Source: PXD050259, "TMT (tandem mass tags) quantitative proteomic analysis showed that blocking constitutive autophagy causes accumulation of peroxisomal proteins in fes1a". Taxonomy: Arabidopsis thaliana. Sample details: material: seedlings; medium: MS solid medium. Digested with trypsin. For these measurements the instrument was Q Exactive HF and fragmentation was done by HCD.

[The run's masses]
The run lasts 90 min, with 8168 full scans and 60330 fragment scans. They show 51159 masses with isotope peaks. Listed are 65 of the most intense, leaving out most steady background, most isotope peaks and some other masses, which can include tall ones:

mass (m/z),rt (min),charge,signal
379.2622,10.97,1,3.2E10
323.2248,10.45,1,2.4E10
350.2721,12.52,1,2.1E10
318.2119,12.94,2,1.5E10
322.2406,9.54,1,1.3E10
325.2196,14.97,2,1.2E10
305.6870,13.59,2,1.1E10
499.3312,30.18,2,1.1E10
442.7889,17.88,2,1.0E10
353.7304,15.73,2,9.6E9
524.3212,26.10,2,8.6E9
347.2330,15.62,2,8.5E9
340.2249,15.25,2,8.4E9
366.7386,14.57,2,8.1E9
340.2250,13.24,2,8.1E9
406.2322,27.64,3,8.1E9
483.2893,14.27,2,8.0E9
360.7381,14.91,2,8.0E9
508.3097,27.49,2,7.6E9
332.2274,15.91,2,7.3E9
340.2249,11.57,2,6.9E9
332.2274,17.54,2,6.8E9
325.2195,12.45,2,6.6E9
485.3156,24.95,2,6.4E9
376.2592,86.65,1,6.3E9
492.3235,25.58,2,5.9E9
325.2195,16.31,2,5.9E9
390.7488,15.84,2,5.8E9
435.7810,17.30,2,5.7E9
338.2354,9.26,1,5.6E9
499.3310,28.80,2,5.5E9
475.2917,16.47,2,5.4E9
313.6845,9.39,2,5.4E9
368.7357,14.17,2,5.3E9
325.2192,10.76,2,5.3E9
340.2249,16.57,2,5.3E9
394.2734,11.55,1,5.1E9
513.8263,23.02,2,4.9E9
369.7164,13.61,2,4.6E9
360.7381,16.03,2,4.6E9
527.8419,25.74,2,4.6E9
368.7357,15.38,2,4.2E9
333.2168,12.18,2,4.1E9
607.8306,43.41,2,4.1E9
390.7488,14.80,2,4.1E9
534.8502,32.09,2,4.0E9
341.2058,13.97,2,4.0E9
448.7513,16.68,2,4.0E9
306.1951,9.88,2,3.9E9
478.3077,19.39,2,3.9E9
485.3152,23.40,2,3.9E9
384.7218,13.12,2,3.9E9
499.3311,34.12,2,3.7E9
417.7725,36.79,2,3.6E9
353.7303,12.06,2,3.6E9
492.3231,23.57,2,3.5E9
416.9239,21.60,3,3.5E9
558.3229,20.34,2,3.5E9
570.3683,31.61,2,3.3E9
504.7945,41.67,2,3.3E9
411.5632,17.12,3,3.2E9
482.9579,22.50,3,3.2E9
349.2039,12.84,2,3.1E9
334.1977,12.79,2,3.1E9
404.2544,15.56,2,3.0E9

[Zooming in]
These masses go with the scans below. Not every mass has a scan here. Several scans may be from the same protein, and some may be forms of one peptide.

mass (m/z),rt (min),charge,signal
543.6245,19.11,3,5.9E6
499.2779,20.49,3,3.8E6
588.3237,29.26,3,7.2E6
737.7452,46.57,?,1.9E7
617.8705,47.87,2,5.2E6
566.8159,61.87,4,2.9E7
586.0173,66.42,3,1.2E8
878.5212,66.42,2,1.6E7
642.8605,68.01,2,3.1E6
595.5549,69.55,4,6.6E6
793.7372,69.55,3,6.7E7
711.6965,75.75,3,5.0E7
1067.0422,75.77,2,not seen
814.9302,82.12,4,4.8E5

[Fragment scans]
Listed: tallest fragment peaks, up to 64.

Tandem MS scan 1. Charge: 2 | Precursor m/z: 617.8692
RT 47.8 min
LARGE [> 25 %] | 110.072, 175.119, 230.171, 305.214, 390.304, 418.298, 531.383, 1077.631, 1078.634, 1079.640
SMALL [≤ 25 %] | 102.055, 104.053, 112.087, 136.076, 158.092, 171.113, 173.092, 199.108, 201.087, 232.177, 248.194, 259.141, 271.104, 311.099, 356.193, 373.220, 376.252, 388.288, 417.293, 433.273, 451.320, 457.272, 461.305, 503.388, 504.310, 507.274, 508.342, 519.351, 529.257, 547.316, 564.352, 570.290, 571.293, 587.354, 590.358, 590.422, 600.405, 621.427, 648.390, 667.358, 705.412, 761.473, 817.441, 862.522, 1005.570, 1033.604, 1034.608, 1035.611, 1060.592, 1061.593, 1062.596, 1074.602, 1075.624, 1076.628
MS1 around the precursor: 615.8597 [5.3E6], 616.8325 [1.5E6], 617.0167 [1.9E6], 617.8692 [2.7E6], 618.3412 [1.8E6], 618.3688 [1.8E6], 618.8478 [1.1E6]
Candidates, best first:
- [TMTpro]-ITELTPTR [firm, 98%]
Fragment assignments:
102.055	imm. E
112.087	imm. R-NH3
158.092	y1-NH3
175.119	y1
259.141	y2-NH3
305.214	tag ion
356.193	y3-NH3
373.220	y3
390.304	a1
418.298	b1
519.351	b2
587.354	y5
648.390	b3
761.473	b4
817.441	y7
862.522	b5

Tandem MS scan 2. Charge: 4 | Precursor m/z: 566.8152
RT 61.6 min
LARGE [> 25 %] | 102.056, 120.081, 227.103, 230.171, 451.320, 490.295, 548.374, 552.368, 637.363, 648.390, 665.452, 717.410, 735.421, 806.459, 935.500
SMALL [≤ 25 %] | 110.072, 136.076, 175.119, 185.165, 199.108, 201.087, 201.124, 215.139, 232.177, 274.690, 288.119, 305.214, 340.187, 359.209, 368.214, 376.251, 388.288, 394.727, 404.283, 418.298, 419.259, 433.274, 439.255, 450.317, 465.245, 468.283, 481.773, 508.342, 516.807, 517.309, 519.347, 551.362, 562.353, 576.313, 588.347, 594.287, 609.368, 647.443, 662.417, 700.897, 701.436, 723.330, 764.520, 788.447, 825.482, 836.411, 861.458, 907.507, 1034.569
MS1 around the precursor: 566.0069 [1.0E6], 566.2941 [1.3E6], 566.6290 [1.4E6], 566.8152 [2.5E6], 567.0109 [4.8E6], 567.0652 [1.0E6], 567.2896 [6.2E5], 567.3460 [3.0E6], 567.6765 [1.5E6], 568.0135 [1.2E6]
Candidates, best first:
- [TMTpro]-AGGFPEPEIVHYNPK[TMTpro] with an M+1 precursor [firm, 99%]
Fragment assignments:
102.056	imm. E
110.072	imm. H
120.081	imm. F
136.076	imm. Y
274.690	y2^2+
305.214	tag ion
340.187	int PEI
376.251	b1
433.274	b2
439.255	int PEIV
451.320	y1
481.773	y5^2+
490.295	b3
548.374	y2
576.313	int PEIVH
609.368	a4
637.363	b4
662.417	y3
700.897	y9^2+
825.482	y4
935.500	y14-H2O^2+

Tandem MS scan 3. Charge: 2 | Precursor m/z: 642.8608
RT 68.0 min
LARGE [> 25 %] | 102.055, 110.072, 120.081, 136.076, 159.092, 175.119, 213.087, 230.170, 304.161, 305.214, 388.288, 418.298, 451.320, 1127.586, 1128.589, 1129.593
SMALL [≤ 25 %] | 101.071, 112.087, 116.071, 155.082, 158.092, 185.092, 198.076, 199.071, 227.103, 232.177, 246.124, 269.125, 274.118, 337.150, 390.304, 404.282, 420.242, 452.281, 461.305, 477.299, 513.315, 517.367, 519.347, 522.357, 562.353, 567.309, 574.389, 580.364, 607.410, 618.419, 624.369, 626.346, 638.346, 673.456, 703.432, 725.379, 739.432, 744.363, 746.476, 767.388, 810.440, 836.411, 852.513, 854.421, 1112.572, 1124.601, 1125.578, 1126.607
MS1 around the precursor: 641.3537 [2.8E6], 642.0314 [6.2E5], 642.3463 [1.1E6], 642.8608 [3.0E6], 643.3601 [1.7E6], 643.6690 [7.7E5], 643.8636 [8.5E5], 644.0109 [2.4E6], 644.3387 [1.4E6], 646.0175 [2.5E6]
Candidates, best first:
- [TMTpro]-FSSILEER [good, 85%]
- another sequence or form [speculative, 15%]
Fragment assignments:
102.055	imm. E
112.087	imm. R-NH3
120.081	imm. F
158.092	y1-NH3
175.119	y1
304.161	y2
305.214	tag ion
452.281	b1
626.346	b3
739.432	b4
852.513	b5

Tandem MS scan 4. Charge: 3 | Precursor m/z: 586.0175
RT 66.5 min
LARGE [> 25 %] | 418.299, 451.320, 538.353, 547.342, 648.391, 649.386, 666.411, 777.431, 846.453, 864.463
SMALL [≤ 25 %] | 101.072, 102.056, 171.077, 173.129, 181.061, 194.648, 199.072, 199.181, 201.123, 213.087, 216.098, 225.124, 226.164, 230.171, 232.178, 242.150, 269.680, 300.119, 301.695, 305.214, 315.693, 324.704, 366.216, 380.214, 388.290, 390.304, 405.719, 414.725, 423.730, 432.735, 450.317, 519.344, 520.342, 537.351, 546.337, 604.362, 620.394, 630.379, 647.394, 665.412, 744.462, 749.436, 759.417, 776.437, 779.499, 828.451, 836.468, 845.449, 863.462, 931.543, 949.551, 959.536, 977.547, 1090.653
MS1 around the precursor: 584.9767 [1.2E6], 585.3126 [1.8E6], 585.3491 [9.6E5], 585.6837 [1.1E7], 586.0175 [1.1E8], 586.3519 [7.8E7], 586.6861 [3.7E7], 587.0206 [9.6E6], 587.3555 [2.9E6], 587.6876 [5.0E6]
Candidates, best first:
- [TMTpro]-LETESLLQSK[TMTpro] [firm, 99%]
Fragment assignments:
101.072	imm. Q
102.056	imm. E
173.129	int SL-CO
201.123	int SL
216.098	int QS
226.164	y1^2+
242.150	int LQ
269.680	y2^2+
305.214	tag ion
324.704	y3-H2O^2+
390.304	a1
418.299	b1
451.320	y1
519.344	a2
520.342	y2-H2O
538.353	y2
547.342	b2
620.394	a3
630.379	b3-H2O
648.391	b3
649.386	y3-NH3
666.411	y3
749.436	a4
759.417	b4-H2O
777.431	b4
779.499	y4
836.468	a5
846.453	b5-H2O
864.463	b5
949.551	a6
959.536	b6-H2O
977.547	b6
1090.653	y7-H2O

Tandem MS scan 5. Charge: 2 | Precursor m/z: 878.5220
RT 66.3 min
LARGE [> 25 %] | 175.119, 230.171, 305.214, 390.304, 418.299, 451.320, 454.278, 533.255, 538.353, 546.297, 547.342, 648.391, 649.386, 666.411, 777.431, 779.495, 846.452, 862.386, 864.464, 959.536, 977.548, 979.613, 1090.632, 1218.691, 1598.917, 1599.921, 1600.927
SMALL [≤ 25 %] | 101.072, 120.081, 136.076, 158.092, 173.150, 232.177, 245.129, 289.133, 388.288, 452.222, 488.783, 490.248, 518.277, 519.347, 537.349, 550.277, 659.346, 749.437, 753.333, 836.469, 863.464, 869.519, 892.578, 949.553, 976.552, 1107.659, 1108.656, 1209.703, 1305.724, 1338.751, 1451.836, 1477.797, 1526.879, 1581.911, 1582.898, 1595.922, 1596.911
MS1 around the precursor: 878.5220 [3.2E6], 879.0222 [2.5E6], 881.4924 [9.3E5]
The same neutral mass as scan 4, at another charge and at about the same time. Shared peaks include scan 4's b3, b4, b5, b6, y1, y2, y3 and y4.
Candidates, best first:
- [TMTpro]-LETESLLQSK[TMTpro] [firm, 99%]
Fragment assignments:
101.072	imm. Q
305.214	tag ion
390.304	a1
418.299	b1
451.320	y1
519.347	a2
538.353	y2
547.342	b2
648.391	b3
649.386	y3-NH3
666.411	y3
749.437	a4
777.431	b4
779.495	y4
836.469	a5
846.452	b5-H2O
864.464	b5
869.519	parent-H2O^2+
892.578	y5
949.553	a6
959.536	b6-H2O
977.548	b6
979.613	y6
1090.632	b7
1108.656	y7
1209.703	y8
1218.691	b8
1305.724	b9
1338.751	y9

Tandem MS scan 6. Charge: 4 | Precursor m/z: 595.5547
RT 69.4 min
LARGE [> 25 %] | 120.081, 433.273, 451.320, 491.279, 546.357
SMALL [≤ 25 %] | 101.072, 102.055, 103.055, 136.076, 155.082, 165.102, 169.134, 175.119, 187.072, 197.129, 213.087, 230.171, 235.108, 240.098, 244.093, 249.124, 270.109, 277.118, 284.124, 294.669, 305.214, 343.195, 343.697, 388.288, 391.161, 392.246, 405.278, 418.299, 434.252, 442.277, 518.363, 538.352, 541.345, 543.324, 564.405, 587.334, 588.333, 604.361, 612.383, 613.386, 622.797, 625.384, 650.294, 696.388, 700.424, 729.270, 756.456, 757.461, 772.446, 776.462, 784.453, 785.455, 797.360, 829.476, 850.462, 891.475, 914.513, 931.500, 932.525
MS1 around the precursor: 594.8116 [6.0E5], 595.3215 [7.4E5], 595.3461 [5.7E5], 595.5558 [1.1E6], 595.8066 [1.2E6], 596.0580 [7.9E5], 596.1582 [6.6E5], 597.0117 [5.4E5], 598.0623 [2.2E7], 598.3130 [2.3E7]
Candidates, best first:
- [TMTpro]-QLPGESDQDFADFSSK[TMTpro] [firm, 99%]
Fragment assignments:
101.072	imm. Q
102.055	imm. E
120.081	imm. F
284.124	int PGE
305.214	tag ion
391.161	int QDF
405.278	a1
433.273	b1
451.320	y1
518.363	a2
538.352	y2
546.357	b2
625.384	y3
772.446	y4
829.476	b5

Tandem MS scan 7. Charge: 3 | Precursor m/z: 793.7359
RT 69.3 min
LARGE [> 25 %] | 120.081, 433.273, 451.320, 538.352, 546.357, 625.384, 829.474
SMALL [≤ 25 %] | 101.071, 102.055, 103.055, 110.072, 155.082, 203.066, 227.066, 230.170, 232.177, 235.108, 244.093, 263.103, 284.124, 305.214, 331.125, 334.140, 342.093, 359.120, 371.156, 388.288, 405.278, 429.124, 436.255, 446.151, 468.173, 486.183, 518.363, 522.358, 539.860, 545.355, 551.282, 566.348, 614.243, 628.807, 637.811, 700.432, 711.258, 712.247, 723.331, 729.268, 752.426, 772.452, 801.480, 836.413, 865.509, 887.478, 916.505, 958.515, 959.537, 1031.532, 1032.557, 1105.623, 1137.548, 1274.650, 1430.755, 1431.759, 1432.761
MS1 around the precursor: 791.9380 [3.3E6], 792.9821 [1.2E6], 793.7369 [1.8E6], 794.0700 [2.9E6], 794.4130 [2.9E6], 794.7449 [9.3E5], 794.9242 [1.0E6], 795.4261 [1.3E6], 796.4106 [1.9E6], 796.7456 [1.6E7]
The same neutral mass as scan 6, at another charge and at about the same time. Recurring here: that scan's b1, b2, b5, y1, y2, y3 and y4.
Candidates, best first:
- [TMTpro]-QLPGESDQDFADFSSK[TMTpro] [firm, 99%]
Fragment assignments:
101.071	imm. Q
102.055	imm. E
120.081	imm. F
155.082	int PG
203.066	int SD
235.108	int FS
244.093	int DQ
263.103	int DF
284.124	int PGE
305.214	tag ion
331.125	int SDQ
334.140	int DFA
359.120	int DQD
371.156	int PGES
405.278	a1
433.273	b1
446.151	int SDQD
451.320	y1
486.183	int PGESD
518.363	a2
538.352	y2
546.357	b2
614.243	int PGESDQ
625.384	y3
700.432	b4
772.452	y4
801.480	a5
829.474	b5
887.478	y5
916.505	b6
958.515	y6
1031.532	b7
Looks chimeric with: [TMTpro]-MDGDLWDK[TMTpro] [z=2] - b2 551.282, y2 566.348, b4 723.331, y3 752.426, b5 836.413, y4 865.509

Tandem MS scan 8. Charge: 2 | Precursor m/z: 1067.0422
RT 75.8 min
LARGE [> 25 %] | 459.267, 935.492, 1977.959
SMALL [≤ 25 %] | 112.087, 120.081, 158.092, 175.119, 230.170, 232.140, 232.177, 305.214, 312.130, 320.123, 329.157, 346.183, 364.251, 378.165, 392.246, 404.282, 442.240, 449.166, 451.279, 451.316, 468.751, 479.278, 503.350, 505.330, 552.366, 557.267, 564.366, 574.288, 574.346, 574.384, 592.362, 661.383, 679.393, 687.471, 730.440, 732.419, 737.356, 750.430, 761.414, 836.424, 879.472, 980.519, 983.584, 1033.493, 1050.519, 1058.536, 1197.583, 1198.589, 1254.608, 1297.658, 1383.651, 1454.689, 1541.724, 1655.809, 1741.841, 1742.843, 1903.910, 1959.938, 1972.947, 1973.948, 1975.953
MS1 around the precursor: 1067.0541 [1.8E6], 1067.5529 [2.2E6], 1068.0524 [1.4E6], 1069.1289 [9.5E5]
Candidates, best first:
- [TMTpro]-SSLSAEGFDVVYDINGR [firm, 99%]
Fragment assignments:
112.087	imm. R-NH3
120.081	imm. F
158.092	y1-NH3
175.119	y1
232.140	y2
305.214	tag ion
320.123	int GFD
329.157	y3-NH3
346.183	y3
364.251	a1
378.165	int VYD
392.246	b1
442.240	y4-NH3
449.166	int EGFD
451.279	a2
459.267	y4
479.278	b2
557.267	y5-NH3
564.366	a3
574.288	y5
574.346	b3-H2O
592.362	b3
661.383	b4-H2O
679.393	b4
732.419	b5-H2O
737.356	y6
750.430	b5
836.424	y7
879.472	b6
935.492	y8
1033.493	y9-NH3
1050.519	y9
1058.536	parent-NH3^2+
1197.583	y10
1198.589	b9
1254.608	y11
1297.658	b10
1383.651	y12
1454.689	y13
1541.724	y14
1741.841	y16
1742.843	y16 iso1

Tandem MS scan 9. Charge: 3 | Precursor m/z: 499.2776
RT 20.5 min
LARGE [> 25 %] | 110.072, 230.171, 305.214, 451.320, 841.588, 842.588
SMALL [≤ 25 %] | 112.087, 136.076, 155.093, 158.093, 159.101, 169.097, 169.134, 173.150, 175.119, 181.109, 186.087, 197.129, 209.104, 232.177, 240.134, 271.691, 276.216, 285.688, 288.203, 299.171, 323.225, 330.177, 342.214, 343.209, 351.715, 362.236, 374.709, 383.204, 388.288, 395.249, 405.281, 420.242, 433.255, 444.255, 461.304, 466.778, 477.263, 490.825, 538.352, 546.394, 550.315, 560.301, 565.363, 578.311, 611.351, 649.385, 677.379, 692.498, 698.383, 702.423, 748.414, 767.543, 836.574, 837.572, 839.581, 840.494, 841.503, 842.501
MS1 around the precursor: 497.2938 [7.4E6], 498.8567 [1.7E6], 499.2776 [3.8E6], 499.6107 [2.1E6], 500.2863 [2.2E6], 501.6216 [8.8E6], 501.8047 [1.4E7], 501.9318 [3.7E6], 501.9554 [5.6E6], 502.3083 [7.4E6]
Candidates, best first:
- [TMTpro]-N[Deamidated]GTVAHC[Carbamidomethyl]K[TMTpro] [firm, 99%]
Fragment assignments:
110.072	imm. H
305.214	tag ion
374.709	y3^2+
420.242	b1
451.320	y1
477.263	b2
550.315	a3
560.301	b3-H2O
578.311	b3
611.351	y2
649.385	a4
677.379	b4
748.414	b5

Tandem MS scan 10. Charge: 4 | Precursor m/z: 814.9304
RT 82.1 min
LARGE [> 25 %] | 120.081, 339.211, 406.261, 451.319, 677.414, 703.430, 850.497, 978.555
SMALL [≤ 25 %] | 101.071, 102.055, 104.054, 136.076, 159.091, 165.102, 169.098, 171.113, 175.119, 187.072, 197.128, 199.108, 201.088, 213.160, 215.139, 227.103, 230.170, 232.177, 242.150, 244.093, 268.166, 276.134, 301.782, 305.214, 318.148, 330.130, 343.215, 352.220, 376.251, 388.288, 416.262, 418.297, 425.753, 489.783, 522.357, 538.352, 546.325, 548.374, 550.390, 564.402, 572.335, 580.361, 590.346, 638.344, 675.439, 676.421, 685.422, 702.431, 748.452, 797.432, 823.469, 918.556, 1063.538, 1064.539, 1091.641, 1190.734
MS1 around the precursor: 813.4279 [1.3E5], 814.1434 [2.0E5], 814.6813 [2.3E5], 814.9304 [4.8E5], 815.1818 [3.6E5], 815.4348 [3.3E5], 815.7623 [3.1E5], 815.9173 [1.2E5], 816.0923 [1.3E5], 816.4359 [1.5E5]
Candidates, best first:
- [TMTpro]-TPSLFQLVDDTQDAEELMGLAPEK[TMTpro] with an M+1 precursor [firm, 98%]
Fragment assignments:
101.071	imm. Q
102.055	imm. E
104.054	imm. M
120.081	imm. F
169.098	int AP
171.113	int GL
187.072	int DA
199.108	int PE-CO
201.088	int AE
213.160	int LV
227.103	int PE
242.150	int QL
244.093	int QD
276.134	int FQ
305.214	tag ion
330.130	int VDD
339.211	y3^2+
406.261	b1
451.319	y1
572.335	b3-H2O
580.361	y2
590.346	b3
675.439	a4
677.414	y3
685.422	b4-H2O
703.430	b4
748.452	y4
850.497	b5
918.556	y6
978.555	b6
1091.641	b7

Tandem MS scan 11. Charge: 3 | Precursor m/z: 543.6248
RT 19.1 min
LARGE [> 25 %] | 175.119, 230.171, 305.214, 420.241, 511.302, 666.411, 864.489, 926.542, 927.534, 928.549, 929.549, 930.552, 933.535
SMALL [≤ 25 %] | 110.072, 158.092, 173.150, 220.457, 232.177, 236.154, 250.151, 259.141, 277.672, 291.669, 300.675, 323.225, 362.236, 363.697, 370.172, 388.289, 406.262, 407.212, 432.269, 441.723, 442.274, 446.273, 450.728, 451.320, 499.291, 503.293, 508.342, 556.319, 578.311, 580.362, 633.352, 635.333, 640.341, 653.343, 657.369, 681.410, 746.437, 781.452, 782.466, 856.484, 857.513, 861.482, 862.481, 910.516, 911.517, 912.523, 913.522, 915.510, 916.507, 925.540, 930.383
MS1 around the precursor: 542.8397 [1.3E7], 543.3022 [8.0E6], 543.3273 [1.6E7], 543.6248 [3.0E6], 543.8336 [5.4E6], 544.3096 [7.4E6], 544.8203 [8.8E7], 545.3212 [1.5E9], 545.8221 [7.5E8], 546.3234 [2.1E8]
Candidates, best first:
- [TMTpro]-GHTSGSSMEK[TMTpro] [tentative, 40%]
- another sequence or form [tentative, 60%]
Fragment assignments:
110.072	imm. H
250.151	b2^2+
291.669	b3-H2O^2+
300.675	b3^2+
305.214	tag ion
362.236	b1
363.697	b5-H2O^2+
407.212	b6-H2O^2+
450.728	b7-H2O^2+
451.320	y1
499.291	b2
580.362	y2

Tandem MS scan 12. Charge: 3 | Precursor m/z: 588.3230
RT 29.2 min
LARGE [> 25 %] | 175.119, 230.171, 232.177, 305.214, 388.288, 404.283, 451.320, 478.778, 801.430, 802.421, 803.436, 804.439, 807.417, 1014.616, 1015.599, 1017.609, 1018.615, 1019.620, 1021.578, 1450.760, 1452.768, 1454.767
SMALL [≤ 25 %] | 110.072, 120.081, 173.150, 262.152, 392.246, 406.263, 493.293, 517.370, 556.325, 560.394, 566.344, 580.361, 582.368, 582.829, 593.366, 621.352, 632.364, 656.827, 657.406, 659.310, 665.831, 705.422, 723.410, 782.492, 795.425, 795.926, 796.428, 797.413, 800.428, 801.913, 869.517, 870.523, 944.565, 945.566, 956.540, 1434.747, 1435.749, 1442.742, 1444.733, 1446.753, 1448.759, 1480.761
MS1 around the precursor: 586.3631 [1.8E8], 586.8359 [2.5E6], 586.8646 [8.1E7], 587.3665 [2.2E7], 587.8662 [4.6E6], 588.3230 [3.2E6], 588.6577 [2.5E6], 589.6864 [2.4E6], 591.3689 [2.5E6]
Candidates, best first:
- [TMTpro]-TSQADSFRDK[TMTpro] [firm, 99%]
Fragment assignments:
120.081	imm. F
305.214	tag ion
406.263	b1
451.320	y1
478.778	y5^2+
493.293	b2
566.344	y2
621.352	b3
656.827	b9^2+
705.422	y3-NH3
807.417	b5
869.517	y4
956.540	y5

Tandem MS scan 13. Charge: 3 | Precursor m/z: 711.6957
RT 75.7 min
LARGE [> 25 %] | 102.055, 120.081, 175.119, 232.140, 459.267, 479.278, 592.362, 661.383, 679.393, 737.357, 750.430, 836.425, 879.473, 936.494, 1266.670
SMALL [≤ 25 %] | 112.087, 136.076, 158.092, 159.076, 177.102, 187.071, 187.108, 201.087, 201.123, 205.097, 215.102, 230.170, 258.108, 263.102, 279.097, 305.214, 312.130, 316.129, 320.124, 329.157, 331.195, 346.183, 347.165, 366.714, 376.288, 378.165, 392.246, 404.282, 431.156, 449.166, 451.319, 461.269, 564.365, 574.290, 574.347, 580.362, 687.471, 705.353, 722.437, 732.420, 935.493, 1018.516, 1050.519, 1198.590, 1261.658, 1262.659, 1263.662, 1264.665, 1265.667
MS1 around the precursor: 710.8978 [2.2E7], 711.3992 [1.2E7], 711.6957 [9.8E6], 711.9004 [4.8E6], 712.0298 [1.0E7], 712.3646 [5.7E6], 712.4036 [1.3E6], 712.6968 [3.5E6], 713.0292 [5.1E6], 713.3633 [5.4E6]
The same neutral mass as scan 8, at another charge and at about the same time. The peaks in common include that scan's y2, y3, y4, y5, y6, y7, y8 and y9.
Candidates, best first:
- [TMTpro]-SSLSAEGFDVVYDINGR [firm, 99%]
Fragment assignments:
102.055	imm. E
112.087	imm. R-NH3
120.081	imm. F
136.076	imm. Y
158.092	y1-NH3
159.076	int SA
175.119	y1
177.102	int GF-CO
187.071	int EG
187.108	int DV-CO
201.087	int AE
201.123	int SL
205.097	int GF
215.102	int DV
232.140	y2
258.108	int AEG
263.102	int FD
279.097	int YD
305.214	tag ion
320.124	int GFD
329.157	y3-NH3
346.183	y3
378.165	int VYD
392.246	b1
449.166	int EGFD
459.267	y4
461.269	b2-H2O
479.278	b2
564.365	a3
574.290	y5
574.347	b3-H2O
592.362	b3
661.383	b4-H2O
679.393	b4
722.437	a5
732.420	b5-H2O
737.357	y6
750.430	b5
836.425	y7
879.473	b6
935.493	y8
936.494	b7
1050.519	y9
1198.590	b9

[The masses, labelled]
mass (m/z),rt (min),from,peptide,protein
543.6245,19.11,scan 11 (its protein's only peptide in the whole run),[TMTpro]-GHTSGSSMEK[TMTpro] (only a guess),"Transducin family protein / WD-40 repeat family protein (F4JCM7), if the peptide is right (rests on one peptide)"
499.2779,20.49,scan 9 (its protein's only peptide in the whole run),[TMTpro]-N[Deamidated]GTVAHC[Carbamidomethyl]K[TMTpro],CALS12 (rests on one peptide)
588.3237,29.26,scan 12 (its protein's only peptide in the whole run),[TMTpro]-TSQADSFRDK[TMTpro],FIM5 (rests on one peptide)
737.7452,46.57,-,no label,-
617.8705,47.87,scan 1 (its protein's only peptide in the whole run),[TMTpro]-ITELTPTR,PHT2-1 (rests on one peptide)
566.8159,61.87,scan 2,[TMTpro]-AGGFPEPEIVHYNPK[TMTpro] with an M+1 precursor,CSP41B
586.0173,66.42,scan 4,[TMTpro]-LETESLLQSK[TMTpro],CSP41B
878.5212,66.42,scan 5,[TMTpro]-LETESLLQSK[TMTpro],CSP41B
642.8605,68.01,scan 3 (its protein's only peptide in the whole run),[TMTpro]-FSSILEER,EOL1 (rests on one peptide)
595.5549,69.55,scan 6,[TMTpro]-QLPGESDQDFADFSSK[TMTpro],CSP41B
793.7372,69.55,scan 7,[TMTpro]-QLPGESDQDFADFSSK[TMTpro],CSP41B
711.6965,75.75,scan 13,[TMTpro]-SSLSAEGFDVVYDINGR,CSP41B
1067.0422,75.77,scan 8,[TMTpro]-SSLSAEGFDVVYDINGR,CSP41B
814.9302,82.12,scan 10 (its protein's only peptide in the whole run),[TMTpro]-TPSLFQLVDDTQDAEELMGLAPEK[TMTpro] with an M+1 precursor,FIM5 (rests on one peptide)

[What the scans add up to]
- Scans 2, 4, 5, 6, 7, 8 and 13: 4 peptides of Chloroplast stem-loop binding protein of 41 kDa b, chloroplastic (CSP41B, Q9SA52). These scans cover residues 93-108, 124-140, 191-200 and 291-305 of its 378 residues.
- Scans 10 and 12: 2 peptides of Fimbrin-5 (FIM5, Q9FKI0). These scans cover residues 248-271 and 533-542 of its 687 residues.